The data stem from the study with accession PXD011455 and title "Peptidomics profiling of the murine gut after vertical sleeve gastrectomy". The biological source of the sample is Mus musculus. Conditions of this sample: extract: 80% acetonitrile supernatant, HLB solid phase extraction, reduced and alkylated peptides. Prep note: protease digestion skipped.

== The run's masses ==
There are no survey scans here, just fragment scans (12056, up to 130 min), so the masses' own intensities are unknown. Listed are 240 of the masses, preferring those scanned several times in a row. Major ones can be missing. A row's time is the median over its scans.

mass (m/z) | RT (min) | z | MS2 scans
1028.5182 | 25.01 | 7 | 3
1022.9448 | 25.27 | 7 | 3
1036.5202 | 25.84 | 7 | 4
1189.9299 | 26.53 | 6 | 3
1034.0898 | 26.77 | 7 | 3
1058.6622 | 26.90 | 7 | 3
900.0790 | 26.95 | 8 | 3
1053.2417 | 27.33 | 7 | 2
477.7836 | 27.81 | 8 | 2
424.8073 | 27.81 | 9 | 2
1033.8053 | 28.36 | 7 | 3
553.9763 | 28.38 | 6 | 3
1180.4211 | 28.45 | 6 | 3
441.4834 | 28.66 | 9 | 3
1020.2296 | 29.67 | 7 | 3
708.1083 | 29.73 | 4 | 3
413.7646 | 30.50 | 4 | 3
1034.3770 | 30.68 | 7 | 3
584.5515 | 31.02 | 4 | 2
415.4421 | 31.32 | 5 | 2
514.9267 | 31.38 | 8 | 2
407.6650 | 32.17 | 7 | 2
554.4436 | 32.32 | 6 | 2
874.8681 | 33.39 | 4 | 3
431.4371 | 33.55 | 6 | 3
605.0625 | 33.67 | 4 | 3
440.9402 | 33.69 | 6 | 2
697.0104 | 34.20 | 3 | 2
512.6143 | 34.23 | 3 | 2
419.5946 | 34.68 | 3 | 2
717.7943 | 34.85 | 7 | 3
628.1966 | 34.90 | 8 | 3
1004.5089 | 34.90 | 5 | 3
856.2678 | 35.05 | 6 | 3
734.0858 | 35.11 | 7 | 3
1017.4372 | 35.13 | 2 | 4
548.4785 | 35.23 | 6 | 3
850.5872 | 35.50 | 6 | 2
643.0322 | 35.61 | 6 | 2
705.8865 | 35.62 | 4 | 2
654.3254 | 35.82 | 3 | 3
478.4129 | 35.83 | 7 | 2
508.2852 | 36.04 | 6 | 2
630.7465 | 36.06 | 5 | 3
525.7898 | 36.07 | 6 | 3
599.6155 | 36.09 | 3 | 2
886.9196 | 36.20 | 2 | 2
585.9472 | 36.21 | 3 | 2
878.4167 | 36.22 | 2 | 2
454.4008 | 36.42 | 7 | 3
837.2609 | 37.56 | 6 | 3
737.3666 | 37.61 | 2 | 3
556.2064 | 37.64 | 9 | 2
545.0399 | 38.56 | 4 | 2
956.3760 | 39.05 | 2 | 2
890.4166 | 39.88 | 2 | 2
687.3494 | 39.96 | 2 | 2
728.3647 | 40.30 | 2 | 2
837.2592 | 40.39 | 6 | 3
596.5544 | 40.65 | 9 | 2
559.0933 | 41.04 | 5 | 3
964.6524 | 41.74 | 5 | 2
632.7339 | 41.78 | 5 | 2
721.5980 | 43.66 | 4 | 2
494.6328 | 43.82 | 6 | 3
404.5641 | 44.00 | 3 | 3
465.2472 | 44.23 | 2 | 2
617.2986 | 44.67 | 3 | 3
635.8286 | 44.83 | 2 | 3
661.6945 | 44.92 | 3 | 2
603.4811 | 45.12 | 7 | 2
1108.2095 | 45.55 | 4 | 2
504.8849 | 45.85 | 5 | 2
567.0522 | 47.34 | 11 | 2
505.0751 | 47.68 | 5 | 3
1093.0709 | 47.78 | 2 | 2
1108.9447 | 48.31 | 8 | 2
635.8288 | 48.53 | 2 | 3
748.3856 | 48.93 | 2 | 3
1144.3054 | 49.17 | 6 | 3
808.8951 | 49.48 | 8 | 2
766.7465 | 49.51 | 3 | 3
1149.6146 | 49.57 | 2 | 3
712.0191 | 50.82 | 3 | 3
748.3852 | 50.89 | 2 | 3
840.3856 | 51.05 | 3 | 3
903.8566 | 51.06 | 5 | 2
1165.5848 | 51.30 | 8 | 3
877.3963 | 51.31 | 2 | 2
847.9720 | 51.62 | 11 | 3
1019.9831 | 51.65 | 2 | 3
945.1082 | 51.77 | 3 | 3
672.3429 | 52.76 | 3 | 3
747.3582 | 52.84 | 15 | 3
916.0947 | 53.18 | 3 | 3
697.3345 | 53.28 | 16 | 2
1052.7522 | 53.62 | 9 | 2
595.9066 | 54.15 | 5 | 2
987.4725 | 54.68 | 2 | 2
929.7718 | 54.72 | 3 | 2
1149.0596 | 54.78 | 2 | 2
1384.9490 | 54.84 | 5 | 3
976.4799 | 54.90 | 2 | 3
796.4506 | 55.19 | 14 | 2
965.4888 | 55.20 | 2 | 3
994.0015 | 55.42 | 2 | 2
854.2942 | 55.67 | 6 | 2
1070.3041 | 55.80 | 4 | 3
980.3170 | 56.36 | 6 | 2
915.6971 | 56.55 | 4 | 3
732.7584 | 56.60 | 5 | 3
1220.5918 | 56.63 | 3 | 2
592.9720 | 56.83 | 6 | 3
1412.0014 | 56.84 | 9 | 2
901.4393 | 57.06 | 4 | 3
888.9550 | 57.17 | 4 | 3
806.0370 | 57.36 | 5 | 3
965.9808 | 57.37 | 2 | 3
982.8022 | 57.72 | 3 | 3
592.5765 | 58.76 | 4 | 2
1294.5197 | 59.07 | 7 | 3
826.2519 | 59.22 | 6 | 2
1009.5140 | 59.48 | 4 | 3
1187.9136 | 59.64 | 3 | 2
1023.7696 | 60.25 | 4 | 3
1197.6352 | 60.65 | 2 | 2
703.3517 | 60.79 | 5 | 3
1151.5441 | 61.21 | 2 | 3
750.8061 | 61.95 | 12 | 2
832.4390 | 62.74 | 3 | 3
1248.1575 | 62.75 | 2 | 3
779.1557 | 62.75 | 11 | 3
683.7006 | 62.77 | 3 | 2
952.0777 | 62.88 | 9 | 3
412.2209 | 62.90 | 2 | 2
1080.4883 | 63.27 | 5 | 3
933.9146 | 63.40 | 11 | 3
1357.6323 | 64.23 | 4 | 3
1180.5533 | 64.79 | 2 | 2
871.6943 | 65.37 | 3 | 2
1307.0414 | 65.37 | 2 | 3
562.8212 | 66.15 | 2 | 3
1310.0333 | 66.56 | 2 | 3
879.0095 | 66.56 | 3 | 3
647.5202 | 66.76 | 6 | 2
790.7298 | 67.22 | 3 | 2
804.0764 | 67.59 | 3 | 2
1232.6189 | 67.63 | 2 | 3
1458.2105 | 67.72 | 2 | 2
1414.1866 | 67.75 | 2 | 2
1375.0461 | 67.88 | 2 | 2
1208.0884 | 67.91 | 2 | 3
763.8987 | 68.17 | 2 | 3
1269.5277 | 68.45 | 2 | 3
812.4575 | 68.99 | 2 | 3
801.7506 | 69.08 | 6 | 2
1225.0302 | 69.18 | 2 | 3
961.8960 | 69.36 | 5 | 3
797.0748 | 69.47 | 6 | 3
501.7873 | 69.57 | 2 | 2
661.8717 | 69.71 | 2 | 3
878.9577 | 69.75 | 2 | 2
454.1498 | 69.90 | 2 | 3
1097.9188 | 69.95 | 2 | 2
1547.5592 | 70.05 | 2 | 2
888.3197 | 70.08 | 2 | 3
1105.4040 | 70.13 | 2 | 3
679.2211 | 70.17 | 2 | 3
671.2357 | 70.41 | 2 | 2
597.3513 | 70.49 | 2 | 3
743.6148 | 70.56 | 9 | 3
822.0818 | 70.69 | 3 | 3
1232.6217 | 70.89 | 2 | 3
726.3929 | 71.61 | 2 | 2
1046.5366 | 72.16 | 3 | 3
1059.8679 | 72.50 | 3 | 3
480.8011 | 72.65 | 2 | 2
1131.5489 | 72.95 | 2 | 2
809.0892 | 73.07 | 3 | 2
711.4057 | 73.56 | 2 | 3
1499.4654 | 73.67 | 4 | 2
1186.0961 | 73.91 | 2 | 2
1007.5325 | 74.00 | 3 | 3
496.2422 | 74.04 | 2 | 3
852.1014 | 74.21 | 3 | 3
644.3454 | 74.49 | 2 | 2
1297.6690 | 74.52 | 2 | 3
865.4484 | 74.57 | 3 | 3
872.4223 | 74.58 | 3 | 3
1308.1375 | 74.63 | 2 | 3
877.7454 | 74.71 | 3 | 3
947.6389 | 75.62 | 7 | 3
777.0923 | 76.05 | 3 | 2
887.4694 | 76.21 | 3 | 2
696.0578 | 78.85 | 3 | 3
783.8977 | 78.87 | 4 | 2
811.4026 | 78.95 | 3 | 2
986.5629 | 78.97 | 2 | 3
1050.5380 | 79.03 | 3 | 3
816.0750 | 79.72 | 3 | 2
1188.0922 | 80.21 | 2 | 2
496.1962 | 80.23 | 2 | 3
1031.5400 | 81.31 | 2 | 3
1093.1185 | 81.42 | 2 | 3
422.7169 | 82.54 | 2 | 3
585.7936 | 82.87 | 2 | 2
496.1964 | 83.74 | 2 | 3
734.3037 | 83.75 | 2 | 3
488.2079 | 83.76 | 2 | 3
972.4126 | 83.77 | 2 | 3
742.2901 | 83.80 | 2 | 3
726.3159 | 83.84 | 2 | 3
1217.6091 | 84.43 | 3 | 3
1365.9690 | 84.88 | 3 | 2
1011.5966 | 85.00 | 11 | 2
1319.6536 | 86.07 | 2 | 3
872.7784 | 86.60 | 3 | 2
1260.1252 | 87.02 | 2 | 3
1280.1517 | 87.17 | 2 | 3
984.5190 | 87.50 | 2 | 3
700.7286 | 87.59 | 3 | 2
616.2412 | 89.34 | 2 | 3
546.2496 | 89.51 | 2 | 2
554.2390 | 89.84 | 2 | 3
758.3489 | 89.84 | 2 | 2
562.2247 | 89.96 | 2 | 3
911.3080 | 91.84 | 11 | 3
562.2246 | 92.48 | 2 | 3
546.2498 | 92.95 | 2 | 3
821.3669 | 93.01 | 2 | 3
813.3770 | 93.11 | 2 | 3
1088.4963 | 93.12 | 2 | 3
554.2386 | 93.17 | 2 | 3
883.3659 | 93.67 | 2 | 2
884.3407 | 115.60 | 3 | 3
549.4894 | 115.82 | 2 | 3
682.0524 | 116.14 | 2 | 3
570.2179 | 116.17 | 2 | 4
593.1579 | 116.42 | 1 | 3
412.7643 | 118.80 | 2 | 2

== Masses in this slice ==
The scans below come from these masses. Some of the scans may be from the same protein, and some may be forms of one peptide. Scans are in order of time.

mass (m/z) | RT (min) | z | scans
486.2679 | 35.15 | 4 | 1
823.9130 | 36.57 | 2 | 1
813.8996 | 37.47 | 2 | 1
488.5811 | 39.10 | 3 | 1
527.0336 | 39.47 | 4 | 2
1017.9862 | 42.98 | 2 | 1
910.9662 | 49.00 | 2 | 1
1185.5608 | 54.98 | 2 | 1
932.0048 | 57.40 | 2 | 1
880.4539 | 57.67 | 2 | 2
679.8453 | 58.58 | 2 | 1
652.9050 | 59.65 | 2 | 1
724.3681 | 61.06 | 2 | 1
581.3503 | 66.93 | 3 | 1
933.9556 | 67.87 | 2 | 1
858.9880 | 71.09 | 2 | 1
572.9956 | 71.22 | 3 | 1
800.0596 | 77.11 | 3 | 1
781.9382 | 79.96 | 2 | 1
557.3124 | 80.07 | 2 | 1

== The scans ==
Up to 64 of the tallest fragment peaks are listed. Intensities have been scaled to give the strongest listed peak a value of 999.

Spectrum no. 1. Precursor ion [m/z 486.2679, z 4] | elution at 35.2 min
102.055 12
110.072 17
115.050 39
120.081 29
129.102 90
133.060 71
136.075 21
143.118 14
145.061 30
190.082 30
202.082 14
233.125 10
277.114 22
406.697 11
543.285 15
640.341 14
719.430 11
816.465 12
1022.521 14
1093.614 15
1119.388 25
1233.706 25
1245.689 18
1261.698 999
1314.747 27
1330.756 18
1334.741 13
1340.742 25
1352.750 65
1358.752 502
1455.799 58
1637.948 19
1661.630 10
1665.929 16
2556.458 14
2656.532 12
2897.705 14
Peaks accounted for: 102.055 [imm. E]; 115.050 [y2-H2O]; 133.060 [y2]; 145.061 [internal SG]; 190.082 [y3]; 202.082 [internal SGG]; 277.114 [y4]; 543.285 [b4]; 640.341 [b5]; 1093.614 [b9]; 1233.706 [a11]; 1261.698 [b11]; 1330.756 [a12]; 1340.742 [b12-H2O]; 1358.752 [b12]; 1455.799 [b13]; 1637.948 [a15]; 1665.929 [b15]
Proposed sequence: RKEEPPSLRPAPPPISGGG
ID confidence: 99%

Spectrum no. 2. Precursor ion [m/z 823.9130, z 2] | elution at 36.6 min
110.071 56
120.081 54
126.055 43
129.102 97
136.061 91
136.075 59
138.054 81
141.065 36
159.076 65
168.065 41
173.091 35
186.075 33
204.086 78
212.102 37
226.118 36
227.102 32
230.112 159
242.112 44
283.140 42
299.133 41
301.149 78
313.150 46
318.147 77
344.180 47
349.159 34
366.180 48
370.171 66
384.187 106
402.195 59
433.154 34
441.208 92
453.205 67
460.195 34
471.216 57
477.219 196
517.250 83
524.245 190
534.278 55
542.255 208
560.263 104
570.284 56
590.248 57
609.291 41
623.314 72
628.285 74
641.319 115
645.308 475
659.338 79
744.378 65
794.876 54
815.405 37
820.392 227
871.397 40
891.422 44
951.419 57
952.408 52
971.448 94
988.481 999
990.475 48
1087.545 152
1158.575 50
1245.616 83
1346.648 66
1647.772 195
Peaks accounted for: 110.071 [imm. H]; 141.065 [b2-H2O]; 159.076 [b2]; 173.091 [internal AT]; 212.102 [b3-H2O]; 226.118 [internal QP]; 227.102 [internal PE]; 230.112 [b3]; 283.140 [b4-H2O]; 301.149 [b4]; 344.180 [y3]; 349.159 [internal PNH]; 384.187 [b5-H2O]; 402.195 [b5]; 471.216 [b6-H2O]; 477.219 [internal PNHQ]; 517.250 [internal PAPNH]; 542.255 [b7-H2O]; 560.263 [b7]; 609.291 [y5]; 623.314 [y12²⁺]; 641.319 [b8-H2O]; 645.308 [internal PAPNHQ]; 659.338 [b8]; 815.405 [precursor-NH3²⁺]; 820.392 [y7]; 891.422 [y8]; 971.448 [y9-NH3]; 988.481 [y9]; 1087.545 [y10]; 1158.575 [y11]; 1245.616 [y12]; 1346.648 [y13]
Proposed sequence: SAAATSAVPAPNHQPEV
ID confidence: 99%

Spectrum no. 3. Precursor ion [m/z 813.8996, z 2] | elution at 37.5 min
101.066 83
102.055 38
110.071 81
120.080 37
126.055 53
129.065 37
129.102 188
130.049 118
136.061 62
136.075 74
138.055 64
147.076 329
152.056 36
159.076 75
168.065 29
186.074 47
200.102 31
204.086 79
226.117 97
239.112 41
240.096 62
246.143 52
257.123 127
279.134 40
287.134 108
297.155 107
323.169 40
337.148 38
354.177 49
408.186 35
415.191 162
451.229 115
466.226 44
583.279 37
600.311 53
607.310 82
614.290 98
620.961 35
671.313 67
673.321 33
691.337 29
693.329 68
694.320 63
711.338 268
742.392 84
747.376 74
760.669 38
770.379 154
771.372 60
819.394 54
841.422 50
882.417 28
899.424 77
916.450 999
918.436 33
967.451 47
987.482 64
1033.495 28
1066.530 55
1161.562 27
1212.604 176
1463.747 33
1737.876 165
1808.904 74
Peaks accounted for: 129.065 [y1-H2O]; 130.049 [y1-NH3]; 136.075 [imm. Y]; 147.076 [y1]; 159.076 [b2]; 200.102 [internal AQ]; 226.117 [internal QP]; 246.143 [y2]; 257.123 [internal QQ]; 287.134 [b3]; 297.155 [internal PQA]; 323.169 [internal PPQ]; 354.177 [internal QQP]; 415.191 [b4]; 451.229 [internal PPQQ]; 466.226 [y4]; 614.290 [internal PPQQY]; 671.313 [internal PPQQYG]; 693.329 [b7-H2O]; 711.338 [b7]; 819.394 [y7]; 899.424 [y8-NH3]; 916.450 [y8]; 987.482 [y9]; 1033.495 [b10]; 1161.562 [b11]; 1212.604 [y11]
Proposed sequence: SAQQPQAPPQQYGVQ
ID confidence: 98%

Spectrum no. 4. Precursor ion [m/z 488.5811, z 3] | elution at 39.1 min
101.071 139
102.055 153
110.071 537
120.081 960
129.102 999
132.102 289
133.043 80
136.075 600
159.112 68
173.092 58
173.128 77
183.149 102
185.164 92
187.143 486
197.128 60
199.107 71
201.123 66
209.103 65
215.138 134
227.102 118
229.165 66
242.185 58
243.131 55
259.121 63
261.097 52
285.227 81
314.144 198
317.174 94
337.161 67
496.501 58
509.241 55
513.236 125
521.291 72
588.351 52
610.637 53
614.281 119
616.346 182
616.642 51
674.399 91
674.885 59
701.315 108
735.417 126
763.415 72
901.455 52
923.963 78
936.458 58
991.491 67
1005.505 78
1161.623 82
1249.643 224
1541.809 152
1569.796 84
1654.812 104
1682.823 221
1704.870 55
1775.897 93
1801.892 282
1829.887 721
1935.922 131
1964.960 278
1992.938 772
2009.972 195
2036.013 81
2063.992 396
Peaks accounted for: 101.071 [imm. Q]; 110.071 [imm. H]; 120.081 [imm. F]; 133.043 [imm. C(cam)]; 187.143 [a2]; 197.128 [b2-H2O]; 215.138 [b2]; 314.144 [y3]; 337.161 [internal AQH]; 513.236 [y5]; 588.351 [a5]; 614.281 [y6]; 616.346 [b5]; 701.315 [y7]; 735.417 [a6]; 763.415 [b6]; 1005.505 [b9-NH3]
Proposed sequence: TLKLC(+57.02)FSTAQHAS
ID confidence: 99%

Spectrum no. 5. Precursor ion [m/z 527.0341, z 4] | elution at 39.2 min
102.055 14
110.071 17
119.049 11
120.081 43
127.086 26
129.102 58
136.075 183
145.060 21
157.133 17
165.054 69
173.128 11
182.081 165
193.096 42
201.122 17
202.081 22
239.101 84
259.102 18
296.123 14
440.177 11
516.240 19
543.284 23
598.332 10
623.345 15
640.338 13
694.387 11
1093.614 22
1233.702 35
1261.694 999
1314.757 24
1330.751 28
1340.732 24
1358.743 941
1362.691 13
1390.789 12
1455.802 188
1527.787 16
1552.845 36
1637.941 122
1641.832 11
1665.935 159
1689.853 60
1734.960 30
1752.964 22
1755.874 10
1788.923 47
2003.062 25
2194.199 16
Compared with scan 1, this peptide measures about 163.06 Da heavier. Recurring here: scan 1's b4, b5, b9, b11, b12, b13 and b15. Moved by the same mass: scan 1's y2 to 296.123 (y3 here), y4 to 440.177 (y5 here).
Peaks accounted for: 102.055 [imm. E]; 136.075 [imm. Y]; 145.060 [internal SG]; 173.128 [internal SL-CO]; 182.081 [y1]; 201.122 [internal SL]; 202.081 [internal SGG]; 239.101 [y2]; 259.102 [internal SGGG]; 296.123 [y3]; 440.177 [y5]; 543.284 [b4]; 640.338 [b5]; 1093.614 [b9]; 1233.702 [a11]; 1261.694 [b11]; 1330.751 [a12]; 1340.732 [b12-H2O]; 1358.743 [b12]; 1455.802 [b13]; 1552.845 [b14]; 1637.941 [a15]; 1665.935 [b15]; 1734.960 [b16-H2O]; 1752.964 [b16]
Proposed sequence: RKEEPPSLRPAPPPISGGGY
ID confidence: 99%

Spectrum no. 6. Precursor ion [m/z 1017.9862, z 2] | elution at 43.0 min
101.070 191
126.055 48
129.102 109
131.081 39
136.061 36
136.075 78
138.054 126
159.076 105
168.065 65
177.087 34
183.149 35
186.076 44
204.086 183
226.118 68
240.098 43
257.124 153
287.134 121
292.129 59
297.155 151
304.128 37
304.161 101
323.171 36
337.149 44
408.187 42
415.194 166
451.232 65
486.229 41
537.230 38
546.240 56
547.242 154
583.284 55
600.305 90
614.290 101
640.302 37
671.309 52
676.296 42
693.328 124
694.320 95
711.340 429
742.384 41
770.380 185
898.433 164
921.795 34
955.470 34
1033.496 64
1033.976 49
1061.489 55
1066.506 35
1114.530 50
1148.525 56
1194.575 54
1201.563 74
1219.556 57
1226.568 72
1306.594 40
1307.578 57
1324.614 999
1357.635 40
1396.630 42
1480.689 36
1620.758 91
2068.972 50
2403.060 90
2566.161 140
Compared with scan 3, this peptide measures about 408.17 Da heavier. Recurring here: scan 3's b2, b3, b4, b7 and b10. Moved by the same mass: scan 3's y11 to 1620.758 (y15 here).
Peaks accounted for: 101.070 [imm. Q]; 131.081 [a2]; 136.075 [imm. Y]; 159.076 [b2]; 177.087 [y2]; 226.118 [internal QP]; 257.124 [internal QQ]; 287.134 [b3]; 292.129 [internal QY]; 297.155 [internal PQA]; 323.171 [internal PPQ]; 415.194 [b4]; 451.232 [internal PPQQ]; 537.230 [y5-H2O]; 614.290 [internal PPQQY]; 640.302 [b6]; 671.309 [internal PPQQYG]; 693.328 [b7-H2O]; 694.320 [b7-NH3]; 711.340 [b7]; 1033.496 [b10]; 1306.594 [b12-H2O]; 1307.578 [b12-NH3]; 1324.614 [b12]; 1480.689 [b14]; 1620.758 [y15]
Proposed sequence: SAQQPQAPPQQYGVQYSAS
ID confidence: 90%

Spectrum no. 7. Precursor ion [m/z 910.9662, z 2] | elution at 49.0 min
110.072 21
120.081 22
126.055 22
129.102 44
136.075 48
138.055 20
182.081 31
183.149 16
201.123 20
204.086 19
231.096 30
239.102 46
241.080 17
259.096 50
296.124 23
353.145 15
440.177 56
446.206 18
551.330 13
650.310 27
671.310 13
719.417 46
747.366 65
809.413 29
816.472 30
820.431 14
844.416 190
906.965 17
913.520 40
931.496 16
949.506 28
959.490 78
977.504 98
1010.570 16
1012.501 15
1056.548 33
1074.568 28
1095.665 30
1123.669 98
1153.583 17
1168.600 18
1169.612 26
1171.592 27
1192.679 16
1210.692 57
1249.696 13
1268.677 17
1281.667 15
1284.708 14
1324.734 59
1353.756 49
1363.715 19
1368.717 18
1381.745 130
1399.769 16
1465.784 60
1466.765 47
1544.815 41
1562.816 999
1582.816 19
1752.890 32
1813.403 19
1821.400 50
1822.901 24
Against scan 5, the neutral mass is about 284.19 Da lighter. The peaks in common include that scan's y1, y2, y3 and y5. Shifted by that mass: that scan's b4 to 259.096 (b2 here), b9 to 809.413 (b7 here), b11 to 977.504 (b9 here), b12 to 1074.568 (b10 here), b13 to 1171.592 (b11 here).
Peaks accounted for: 136.075 [imm. Y]; 182.081 [y1]; 201.123 [internal SL]; 231.096 [a2]; 239.102 [y2]; 241.080 [b2-H2O]; 259.096 [b2]; 296.124 [y3]; 353.145 [y4]; 440.177 [y5]; 551.330 [internal PPSLR]; 650.310 [y7]; 747.366 [y8]; 809.413 [b7]; 820.431 [b17²⁺]; 844.416 [y9]; 949.506 [a9]; 959.490 [b9-H2O]; 977.504 [b9]; 1012.501 [y11]; 1056.548 [b10-H2O]; 1074.568 [b10]; 1153.583 [b11-H2O]; 1168.600 [y12]; 1169.612 [y12 M+1]; 1171.592 [b11]; 1268.677 [b12]; 1353.756 [a13]; 1363.715 [b13-H2O]; 1368.717 [y14]; 1381.745 [b13]; 1465.784 [y15]; 1544.815 [y16-H2O]; 1562.816 [y16]; 1582.816 [b16]
Proposed sequence: EEPPSLRPAPPPISGGGY
ID confidence: 99%

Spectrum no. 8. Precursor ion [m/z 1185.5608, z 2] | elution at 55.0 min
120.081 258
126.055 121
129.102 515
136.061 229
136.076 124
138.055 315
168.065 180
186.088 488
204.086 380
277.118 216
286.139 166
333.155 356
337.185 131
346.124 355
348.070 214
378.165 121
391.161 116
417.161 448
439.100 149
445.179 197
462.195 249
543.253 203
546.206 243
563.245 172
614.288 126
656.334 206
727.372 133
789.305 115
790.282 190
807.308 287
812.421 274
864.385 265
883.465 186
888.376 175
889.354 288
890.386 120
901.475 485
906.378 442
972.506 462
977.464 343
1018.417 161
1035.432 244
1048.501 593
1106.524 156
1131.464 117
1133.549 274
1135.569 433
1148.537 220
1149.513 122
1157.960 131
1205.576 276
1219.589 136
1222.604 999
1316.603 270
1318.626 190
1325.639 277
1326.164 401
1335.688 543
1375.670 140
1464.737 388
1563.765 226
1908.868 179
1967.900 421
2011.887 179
Peaks accounted for: 120.081 [imm. F]; 136.076 [imm. Y]; 186.088 [b2]; 277.118 [internal FE]; 286.139 [internal DLG]; 333.155 [b3]; 346.124 [internal ETD]; 378.165 [internal FET]; 391.161 [internal NFE]; 445.179 [b4-NH3]; 462.195 [b4]; 563.245 [b5]; 789.305 [b7-H2O]; 790.282 [b7-NH3]; 807.308 [b7]; 883.465 [y9-H2O]; 888.376 [b8-H2O]; 889.354 [b8-NH3]; 901.475 [y9]; 906.378 [b8]; 972.506 [y10]; 1018.417 [b9-NH3]; 1035.432 [b9]; 1131.464 [b10-NH3]; 1135.569 [y11]; 1205.576 [y12-NH3]; 1222.604 [y12]; 1335.688 [y13]; 1464.737 [y14]; 2011.887 [b18]
Proposed sequence: ANFETDEVELSYAKNGQDLGVA
ID confidence: 99%

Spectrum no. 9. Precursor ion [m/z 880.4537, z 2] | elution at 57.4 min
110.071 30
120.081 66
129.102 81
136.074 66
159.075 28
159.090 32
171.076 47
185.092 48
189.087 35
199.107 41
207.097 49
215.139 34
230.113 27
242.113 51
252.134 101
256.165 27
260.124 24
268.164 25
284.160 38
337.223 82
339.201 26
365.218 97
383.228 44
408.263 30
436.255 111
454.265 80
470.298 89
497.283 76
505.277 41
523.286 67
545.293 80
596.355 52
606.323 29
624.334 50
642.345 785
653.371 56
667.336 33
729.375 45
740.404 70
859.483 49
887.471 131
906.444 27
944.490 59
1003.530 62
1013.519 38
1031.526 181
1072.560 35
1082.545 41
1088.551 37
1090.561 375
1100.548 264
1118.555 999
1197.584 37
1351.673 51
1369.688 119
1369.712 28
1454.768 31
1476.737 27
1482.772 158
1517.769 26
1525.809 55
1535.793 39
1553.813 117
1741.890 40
Peaks accounted for: 120.081 [imm. F]; 159.075 [internal AS]; 185.092 [b2]; 189.087 [y2-H2O]; 207.097 [y2]; 252.134 [internal PPG]; 256.165 [a3]; 260.124 [y3-H2O]; 268.164 [internal PGL]; 284.160 [b3]; 339.201 [internal PGLA]; 365.218 [internal PPGL]; 436.255 [internal PPGLA]; 497.283 [b5]; 523.286 [internal PPGLAS]; 545.293 [y6]; 596.355 [b6]; 624.334 [y7-H2O]; 642.345 [y7]; 653.371 [b7]; 729.375 [y8]; 740.404 [b8]; 859.483 [a9]; 887.471 [b9]; 944.490 [b10]; 1003.530 [a11]; 1013.519 [b11-H2O]; 1031.526 [b11]; 1090.561 [a12]; 1100.548 [b12-H2O]; 1118.555 [b12]; 1351.673 [b15-H2O]; 1369.688 [b15]; 1454.768 [a16]; 1476.737 [y16]; 1482.772 [b16]; 1525.809 [a17]; 1535.793 [b17-H2O]; 1553.813 [b17]
Proposed sequence: (+42.01)-AAVGRVGSFGSSPPGLAST
ID confidence: 99%

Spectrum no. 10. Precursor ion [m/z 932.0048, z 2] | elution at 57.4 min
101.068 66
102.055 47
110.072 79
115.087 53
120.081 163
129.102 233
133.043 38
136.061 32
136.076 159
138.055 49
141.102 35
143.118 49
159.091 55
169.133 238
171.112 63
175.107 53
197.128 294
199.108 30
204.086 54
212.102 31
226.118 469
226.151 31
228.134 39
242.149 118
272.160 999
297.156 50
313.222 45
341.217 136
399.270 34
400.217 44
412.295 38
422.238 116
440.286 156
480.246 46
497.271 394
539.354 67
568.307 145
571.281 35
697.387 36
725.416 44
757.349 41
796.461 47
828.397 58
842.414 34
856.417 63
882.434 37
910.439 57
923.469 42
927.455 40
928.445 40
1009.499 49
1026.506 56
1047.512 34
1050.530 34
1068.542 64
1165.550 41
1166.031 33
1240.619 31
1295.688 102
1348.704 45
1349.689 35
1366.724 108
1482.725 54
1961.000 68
Peaks accounted for: 102.055 [imm. E]; 143.118 [a2]; 169.133 [internal PV-CO]; 171.112 [b2]; 175.107 [y2]; 197.128 [internal PV]; 226.118 [internal PQ]; 228.134 [internal NI]; 242.149 [b3]; 272.160 [y3]; 297.156 [internal APQ]; 313.222 [a4]; 341.217 [b4]; 400.217 [y4]; 422.238 [internal PQPV]; 440.286 [b5]; 480.246 [y5-NH3]; 497.271 [y5]; 539.354 [b6]; 568.307 [y6]; 725.416 [b8]; 796.461 [b9]; 1050.530 [y11-NH3]; 1295.688 [b14]; 1348.704 [b15-H2O]; 1349.689 [b15-NH3]; 1366.724 [b15]
Proposed sequence: GLAVVVGEAGQSNIAPQPVG
ID confidence: 99%

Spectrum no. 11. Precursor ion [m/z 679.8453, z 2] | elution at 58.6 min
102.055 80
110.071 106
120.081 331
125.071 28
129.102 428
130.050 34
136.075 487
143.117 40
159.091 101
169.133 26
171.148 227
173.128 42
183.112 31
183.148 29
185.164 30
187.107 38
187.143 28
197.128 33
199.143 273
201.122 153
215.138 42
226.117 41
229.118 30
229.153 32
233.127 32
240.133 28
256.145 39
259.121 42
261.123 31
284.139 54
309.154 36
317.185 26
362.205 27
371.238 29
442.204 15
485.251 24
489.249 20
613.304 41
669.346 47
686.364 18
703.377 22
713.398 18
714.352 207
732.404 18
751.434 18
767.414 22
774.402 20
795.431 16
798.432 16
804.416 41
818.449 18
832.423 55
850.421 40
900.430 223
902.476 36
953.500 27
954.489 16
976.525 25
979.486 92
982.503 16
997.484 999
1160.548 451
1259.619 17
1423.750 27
Peaks accounted for: 120.081 [imm. F]; 136.075 [imm. Y]; 159.091 [imm. W]; 171.148 [a2]; 199.143 [b2]; 233.127 [internal YP-CO]; 256.145 [internal PW-CO]; 261.123 [internal YP]; 284.139 [internal PW]; 362.205 [b3]; 442.204 [y6-NH3²⁺]; 485.251 [y3]; 613.304 [y4]; 669.346 [internal PWTQR]; 714.352 [y5]; 900.430 [y6]; 997.484 [y7]; 1160.548 [y8]; 1259.619 [y9]
Proposed sequence: VVYPWTQRYF
ID confidence: 90%

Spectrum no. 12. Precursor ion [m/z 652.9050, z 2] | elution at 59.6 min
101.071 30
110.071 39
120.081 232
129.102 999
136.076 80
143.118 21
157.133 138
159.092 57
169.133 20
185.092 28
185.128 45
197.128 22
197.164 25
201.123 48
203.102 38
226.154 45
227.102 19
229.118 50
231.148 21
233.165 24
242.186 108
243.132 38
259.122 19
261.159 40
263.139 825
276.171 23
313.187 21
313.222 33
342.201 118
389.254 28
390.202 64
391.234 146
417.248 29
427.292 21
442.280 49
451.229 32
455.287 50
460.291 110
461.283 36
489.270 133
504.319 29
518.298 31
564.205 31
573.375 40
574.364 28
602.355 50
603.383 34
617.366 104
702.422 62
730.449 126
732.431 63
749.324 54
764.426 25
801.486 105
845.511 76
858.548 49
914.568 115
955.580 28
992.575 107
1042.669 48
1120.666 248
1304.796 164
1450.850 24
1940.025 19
Peaks accounted for: 120.081 [imm. F]; 157.133 [a2]; 185.128 [b2]; 201.123 [internal EV-CO]; 226.154 [internal KP]; 229.118 [internal EV]; 233.165 [internal FL-CO]; 242.186 [internal IK]; 243.132 [internal LE]; 261.159 [internal FL]; 263.139 [y2]; 276.171 [internal KF]; 313.222 [b3]; 342.201 [internal LEV]; 389.254 [internal IKF]; 390.202 [internal FLE]; 391.234 [y3]; 442.280 [b4-H2O]; 455.287 [internal LEVI]; 460.291 [b4]; 489.270 [internal FLEV]; 504.319 [y4]; 518.298 [internal KFLE]; 573.375 [b5]; 603.383 [y5]; 702.422 [b6]; 732.431 [y6]; 801.486 [b7]; 845.511 [y7]; 914.568 [b8]; 992.575 [y8]; 1042.669 [b9]; 1120.666 [y9]; 1304.796 [precursor]
Proposed sequence: AIKFLEVIKPF
ID confidence: 99%

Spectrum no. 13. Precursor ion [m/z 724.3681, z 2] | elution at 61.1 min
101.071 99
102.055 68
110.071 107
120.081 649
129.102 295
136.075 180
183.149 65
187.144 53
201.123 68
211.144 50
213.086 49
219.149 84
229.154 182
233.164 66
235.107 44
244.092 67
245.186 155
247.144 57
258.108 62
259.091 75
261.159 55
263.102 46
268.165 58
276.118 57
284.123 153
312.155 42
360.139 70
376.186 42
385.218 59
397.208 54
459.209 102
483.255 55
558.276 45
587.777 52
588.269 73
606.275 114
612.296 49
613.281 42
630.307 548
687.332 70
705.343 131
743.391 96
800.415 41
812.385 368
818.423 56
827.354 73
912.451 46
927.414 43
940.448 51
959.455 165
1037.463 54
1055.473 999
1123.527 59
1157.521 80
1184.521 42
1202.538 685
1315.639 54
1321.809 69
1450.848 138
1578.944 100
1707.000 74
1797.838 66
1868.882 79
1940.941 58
Peaks accounted for: 101.071 [imm. Q]; 102.055 [imm. E]; 120.081 [imm. F]; 219.149 [a2]; 247.144 [b2]; 258.108 [y2-H2O]; 259.091 [y2-NH3]; 268.165 [internal PLG]; 276.118 [y2]; 360.139 [internal TEE]; 459.209 [internal VTEE]; 483.255 [internal PLGSQ]; 588.269 [b5-H2O]; 606.275 [b5]; 612.296 [y6-H2O]; 613.281 [y6-NH3]; 630.307 [y6]; 687.332 [b6-H2O]; 705.343 [b6]; 743.391 [y7]; 800.415 [b7-H2O]; 818.423 [b7]
Proposed sequence: FVTEEVIPLGSQE
ID confidence: 90%

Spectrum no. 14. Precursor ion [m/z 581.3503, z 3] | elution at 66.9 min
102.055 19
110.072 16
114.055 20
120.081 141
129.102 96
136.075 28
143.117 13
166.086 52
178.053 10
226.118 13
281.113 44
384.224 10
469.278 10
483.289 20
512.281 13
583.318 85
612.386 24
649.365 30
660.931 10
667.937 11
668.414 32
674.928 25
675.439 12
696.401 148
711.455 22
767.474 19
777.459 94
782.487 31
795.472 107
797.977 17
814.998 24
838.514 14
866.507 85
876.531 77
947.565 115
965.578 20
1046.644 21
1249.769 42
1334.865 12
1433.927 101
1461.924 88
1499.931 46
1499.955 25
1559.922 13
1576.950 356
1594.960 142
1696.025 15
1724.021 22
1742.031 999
Peaks accounted for: 102.055 [imm. E]; 114.055 [b1]; 120.081 [imm. F]; 166.086 [y1]; 281.113 [y2]; 483.289 [b9²⁺]; 512.281 [b4]; 583.318 [b5]; 649.365 [y5]; 674.928 [b12²⁺]; 696.401 [b6]; 767.474 [a7]; 777.459 [y6]; 795.472 [b7]; 814.998 [y14²⁺]; 838.514 [a8]; 866.507 [b8]; 876.531 [y7]; 947.565 [y8]; 965.578 [b9]; 1046.644 [y9]; 1249.769 [b11]; 1433.927 [a13]; 1461.924 [b13]; 1499.931 [y13]; 1559.922 [b14-NH3]; 1576.950 [b14]; 1742.031 [precursor]
Proposed sequence: (+42.01)-AELRALVAVKRVIDF
ID confidence: 99%

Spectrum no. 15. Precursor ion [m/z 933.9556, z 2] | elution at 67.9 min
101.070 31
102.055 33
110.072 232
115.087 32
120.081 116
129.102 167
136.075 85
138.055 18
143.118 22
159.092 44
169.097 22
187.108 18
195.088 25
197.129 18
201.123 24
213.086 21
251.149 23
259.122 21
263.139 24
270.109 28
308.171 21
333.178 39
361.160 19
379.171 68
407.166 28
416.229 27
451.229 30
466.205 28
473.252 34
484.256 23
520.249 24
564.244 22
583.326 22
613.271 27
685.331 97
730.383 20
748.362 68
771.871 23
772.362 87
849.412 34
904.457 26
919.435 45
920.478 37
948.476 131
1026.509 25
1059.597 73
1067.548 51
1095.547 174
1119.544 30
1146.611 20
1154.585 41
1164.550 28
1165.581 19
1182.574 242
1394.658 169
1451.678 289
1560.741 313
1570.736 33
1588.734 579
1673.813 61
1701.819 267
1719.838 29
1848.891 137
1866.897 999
Peaks accounted for: 102.055 [a1]; 110.072 [imm. H]; 120.081 [imm. F]; 136.075 [imm. Y]; 195.088 [internal GH]; 201.123 [internal TV]; 213.086 [internal PD]; 251.149 [internal HL]; 270.109 [internal PDG]; 308.171 [internal GHL]; 407.166 [internal PDGH]; 416.229 [y3]; 473.252 [y4]; 520.249 [internal PDGHL]; 564.244 [b4]; 685.331 [y6]; 730.383 [y13²⁺]; 748.362 [b6]; 772.362 [y7]; 849.412 [b7]; 919.435 [y8]; 920.478 [a8]; 948.476 [b8]; 1067.548 [a9]; 1095.547 [b9]; 1119.544 [y10]; 1154.585 [a10]; 1182.574 [b10]; 1394.658 [b12]; 1451.678 [b13]; 1560.741 [a14]; 1570.736 [b14-H2O]; 1588.734 [b14]; 1701.819 [b15]; 1719.838 [y15-H2O]; 1866.897 [precursor]
Proposed sequence: (+42.01)-SYDRAITVFSPDGHLF
ID confidence: 99%

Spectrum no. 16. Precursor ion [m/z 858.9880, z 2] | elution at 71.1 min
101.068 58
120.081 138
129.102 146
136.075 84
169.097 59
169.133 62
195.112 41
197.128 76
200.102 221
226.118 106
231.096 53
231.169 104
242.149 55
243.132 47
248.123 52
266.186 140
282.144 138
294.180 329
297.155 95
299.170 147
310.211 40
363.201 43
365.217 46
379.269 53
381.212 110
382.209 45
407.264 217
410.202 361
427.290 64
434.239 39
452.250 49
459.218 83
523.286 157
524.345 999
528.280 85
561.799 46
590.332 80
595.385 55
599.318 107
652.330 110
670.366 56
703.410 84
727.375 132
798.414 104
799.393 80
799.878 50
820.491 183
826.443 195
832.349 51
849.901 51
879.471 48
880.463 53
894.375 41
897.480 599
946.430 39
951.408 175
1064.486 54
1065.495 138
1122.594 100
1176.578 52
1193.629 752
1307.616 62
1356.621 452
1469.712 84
Peaks accounted for: 120.081 [imm. F]; 169.097 [b2]; 169.133 [internal VP-CO]; 195.112 [internal PP]; 197.128 [internal VP]; 200.102 [internal AQ]; 226.118 [internal PQ]; 231.169 [y2]; 282.144 [internal PPS]; 294.180 [internal PPV]; 297.155 [internal PQA]; 299.170 [internal AQV]; 310.211 [internal PVL]; 365.217 [internal APPV]; 381.212 [internal PPSV]; 407.264 [internal PPVL]; 427.290 [y4]; 434.239 [b5-H2O]; 452.250 [b5]; 524.345 [y5]; 528.280 [internal PPSVF]; 590.332 [internal PQAPPV]; 595.385 [y6]; 599.318 [b6]; 798.414 [b8]; 820.491 [y8]; 879.471 [b9-H2O]; 880.463 [b9-NH3]; 897.480 [b9]; 1122.594 [b11]; 1193.629 [b12]
Proposed sequence: APPSVFAQVPQAPPVLV
ID confidence: 99%

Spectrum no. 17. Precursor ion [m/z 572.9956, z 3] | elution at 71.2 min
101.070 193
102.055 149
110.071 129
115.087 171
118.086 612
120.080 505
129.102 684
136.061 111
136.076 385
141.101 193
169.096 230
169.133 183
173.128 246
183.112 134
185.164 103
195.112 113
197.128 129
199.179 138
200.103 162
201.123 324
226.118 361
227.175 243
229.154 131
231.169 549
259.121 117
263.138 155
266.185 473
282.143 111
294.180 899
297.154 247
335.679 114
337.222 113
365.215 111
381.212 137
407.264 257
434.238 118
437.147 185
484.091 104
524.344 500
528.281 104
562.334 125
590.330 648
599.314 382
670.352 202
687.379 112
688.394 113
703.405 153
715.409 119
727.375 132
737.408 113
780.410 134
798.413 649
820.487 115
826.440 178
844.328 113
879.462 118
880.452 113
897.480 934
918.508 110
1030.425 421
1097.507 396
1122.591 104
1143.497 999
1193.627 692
The same neutral mass as scan 16, at another charge and at about the same time. The peaks in common include that scan's b6, b8, b9, b11, b12, y2, y5 and y8.
Peaks accounted for: 101.070 [imm. Q]; 118.086 [y1]; 120.080 [imm. F]; 141.101 [a2]; 169.096 [b2]; 231.169 [y2]; 282.143 [internal PPS]; 294.180 [internal PPV]; 297.154 [internal PQA]; 365.215 [internal APPV]; 381.212 [internal PPSV]; 407.264 [internal PPVL]; 434.238 [b5-H2O]; 524.344 [y5]; 528.281 [internal PPSVF]; 590.330 [internal PQAPPV]; 599.314 [b6]; 670.352 [b7]; 780.410 [b8-H2O]; 798.413 [b8]; 820.487 [y8]; 879.462 [b9-H2O]; 880.452 [b9-NH3]; 897.480 [b9]; 1122.591 [b11]; 1193.627 [b12]
Proposed sequence: APPSVFAQVPQAPPVLV
ID confidence: 99%

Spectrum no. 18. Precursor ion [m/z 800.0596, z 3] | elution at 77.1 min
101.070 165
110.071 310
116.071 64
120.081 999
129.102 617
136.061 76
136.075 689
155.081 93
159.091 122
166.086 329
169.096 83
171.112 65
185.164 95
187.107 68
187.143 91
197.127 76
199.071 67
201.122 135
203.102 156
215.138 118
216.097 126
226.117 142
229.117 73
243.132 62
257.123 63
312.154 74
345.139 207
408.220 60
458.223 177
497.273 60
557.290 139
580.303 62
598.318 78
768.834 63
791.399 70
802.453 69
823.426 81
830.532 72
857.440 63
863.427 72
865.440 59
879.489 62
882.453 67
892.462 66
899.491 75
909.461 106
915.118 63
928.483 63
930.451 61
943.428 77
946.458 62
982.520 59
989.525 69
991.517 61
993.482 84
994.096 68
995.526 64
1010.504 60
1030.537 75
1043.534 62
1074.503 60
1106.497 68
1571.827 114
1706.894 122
Peaks accounted for: 101.070 [imm. Q]; 120.081 [imm. F]; 136.075 [imm. Y]; 166.086 [y1]; 199.071 [b2-NH3]; 216.097 [b2]; 345.139 [b3]; 458.223 [b4]; 497.273 [internal PQSLA]; 557.290 [b5]; 598.318 [internal PQSLAT]; 943.428 [b8]; 1106.497 [b9]
Proposed sequence: TNEIVEEQYTPQSLATLESVF
ID confidence: 90%

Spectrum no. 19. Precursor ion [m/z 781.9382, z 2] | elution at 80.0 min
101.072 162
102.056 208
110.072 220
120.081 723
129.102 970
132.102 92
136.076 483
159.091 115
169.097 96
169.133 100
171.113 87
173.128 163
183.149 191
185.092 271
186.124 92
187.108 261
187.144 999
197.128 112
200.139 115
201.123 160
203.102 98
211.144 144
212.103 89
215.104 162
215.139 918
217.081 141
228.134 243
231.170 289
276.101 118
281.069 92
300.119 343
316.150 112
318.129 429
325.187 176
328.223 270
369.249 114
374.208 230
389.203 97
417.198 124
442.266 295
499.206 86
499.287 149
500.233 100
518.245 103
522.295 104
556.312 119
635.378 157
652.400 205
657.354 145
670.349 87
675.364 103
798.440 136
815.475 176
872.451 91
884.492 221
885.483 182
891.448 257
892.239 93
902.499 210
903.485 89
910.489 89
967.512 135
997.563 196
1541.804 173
Peaks accounted for: 132.102 [y1]; 136.076 [imm. Y]; 187.144 [a2]; 197.128 [b2-H2O]; 215.139 [b2]; 231.170 [y2]; 300.119 [internal TTD-H2O]; 316.150 [internal TDV]; 318.129 [internal TTD]; 325.187 [internal LNP]; 328.223 [b3]; 374.208 [internal PIY]; 417.198 [internal TTDV]; 442.266 [b4]; 522.295 [b5-NH3]; 635.378 [b6-NH3]; 652.400 [b6]; 798.440 [b7-NH3]; 884.492 [b8-H2O]; 902.499 [b8]; 997.563 [b9-H2O]
Proposed sequence: TILNPIYSITTDVL
ID confidence: 99%

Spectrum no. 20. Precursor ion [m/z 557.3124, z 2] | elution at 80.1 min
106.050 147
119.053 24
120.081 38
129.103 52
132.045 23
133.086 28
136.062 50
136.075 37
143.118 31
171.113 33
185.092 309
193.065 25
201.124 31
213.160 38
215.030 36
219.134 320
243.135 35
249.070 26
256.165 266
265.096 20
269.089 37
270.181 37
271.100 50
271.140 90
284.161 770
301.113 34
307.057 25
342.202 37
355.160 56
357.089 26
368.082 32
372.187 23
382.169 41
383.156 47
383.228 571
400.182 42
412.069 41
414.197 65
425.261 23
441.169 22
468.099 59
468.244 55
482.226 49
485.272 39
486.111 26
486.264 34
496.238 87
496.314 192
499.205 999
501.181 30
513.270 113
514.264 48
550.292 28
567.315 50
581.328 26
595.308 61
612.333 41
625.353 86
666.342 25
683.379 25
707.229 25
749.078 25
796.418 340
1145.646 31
Peaks accounted for: 106.050 [y1]; 143.118 [internal AV-CO]; 171.113 [internal AV]; 185.092 [b2]; 201.124 [y2-H2O]; 213.160 [internal VL]; 219.134 [y2]; 243.135 [internal LE]; 256.165 [a3]; 270.181 [internal AVV]; 271.140 [internal NGV]; 284.161 [b3]; 301.113 [internal ENG]; 342.202 [internal VLE]; 383.228 [b4]; 400.182 [internal ENGV]; 414.197 [internal LENG]; 496.314 [b5]; 625.353 [b6]; 796.418 [b8]
Proposed sequence: (+42.01)-AAVVLENGVLS
ID confidence: 99%

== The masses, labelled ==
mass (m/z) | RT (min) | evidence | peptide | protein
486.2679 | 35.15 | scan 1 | RKEEPPSLRPAPPPISGGG | Fgb
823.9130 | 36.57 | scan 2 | SAAATSAVPAPNHQPEV | Aldh2
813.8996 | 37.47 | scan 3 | SAQQPQAPPQQYGVQ | Tfg
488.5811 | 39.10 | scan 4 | TLKLC(+57.02)FSTAQHAS | Hnrnpl
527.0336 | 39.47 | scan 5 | RKEEPPSLRPAPPPISGGGY | Fgb
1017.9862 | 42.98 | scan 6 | SAQQPQAPPQQYGVQYSAS | Tfg
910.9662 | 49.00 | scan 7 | EEPPSLRPAPPPISGGGY | Fgb
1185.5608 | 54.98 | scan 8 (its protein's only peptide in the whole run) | ANFETDEVELSYAKNGQDLGVA | Hnrnpu (rests on one peptide)
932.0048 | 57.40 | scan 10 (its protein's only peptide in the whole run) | GLAVVVGEAGQSNIAPQPVG | Prrc1 (rests on one peptide)
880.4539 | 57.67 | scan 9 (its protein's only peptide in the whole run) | (+42.01)-AAVGRVGSFGSSPPGLAST | Dync1li1 (rests on one peptide)
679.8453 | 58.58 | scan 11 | VVYPWTQRYF | Hbb-bs (or a close relative)
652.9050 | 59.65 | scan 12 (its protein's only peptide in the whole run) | AIKFLEVIKPF | Sec61a1 (rests on one peptide)
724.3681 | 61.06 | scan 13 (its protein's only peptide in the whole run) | FVTEEVIPLGSQE | Eif3b (rests on one peptide)
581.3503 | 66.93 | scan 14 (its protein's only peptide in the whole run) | (+42.01)-AELRALVAVKRVIDF | Etfb (rests on one peptide)
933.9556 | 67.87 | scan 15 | (+42.01)-SYDRAITVFSPDGHLF | Psma7
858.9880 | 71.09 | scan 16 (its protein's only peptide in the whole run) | APPSVFAQVPQAPPVLV | Got1 (rests on one peptide)
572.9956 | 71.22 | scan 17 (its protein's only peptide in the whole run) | APPSVFAQVPQAPPVLV | Got1 (rests on one peptide)
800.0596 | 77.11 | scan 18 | TNEIVEEQYTPQSLATLESVF | Scg2
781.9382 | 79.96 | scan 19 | TILNPIYSITTDVL | Hnrnpl
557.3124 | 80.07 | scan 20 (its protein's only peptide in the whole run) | (+42.01)-AAVVLENGVLS | Pah (rests on one peptide)

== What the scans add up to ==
- Scans 1, 5 and 7: 3 peptides of Fibrinogen beta chain (Fgb, Q8K0E8). These scans cover residues 42-61 of its 481 residues.
- Scans 3 and 6: 2 peptides of TFG protein (Tfg, Q9Z1A1). These scans cover residues 254-272 of its 397 residues.
- Scans 4 and 19: 2 peptides of Heterogeneous nuclear ribonucleoprotein L (Hnrnpl, Q8R081). These scans cover residues 195-208 and 574-586 of its 586 residues.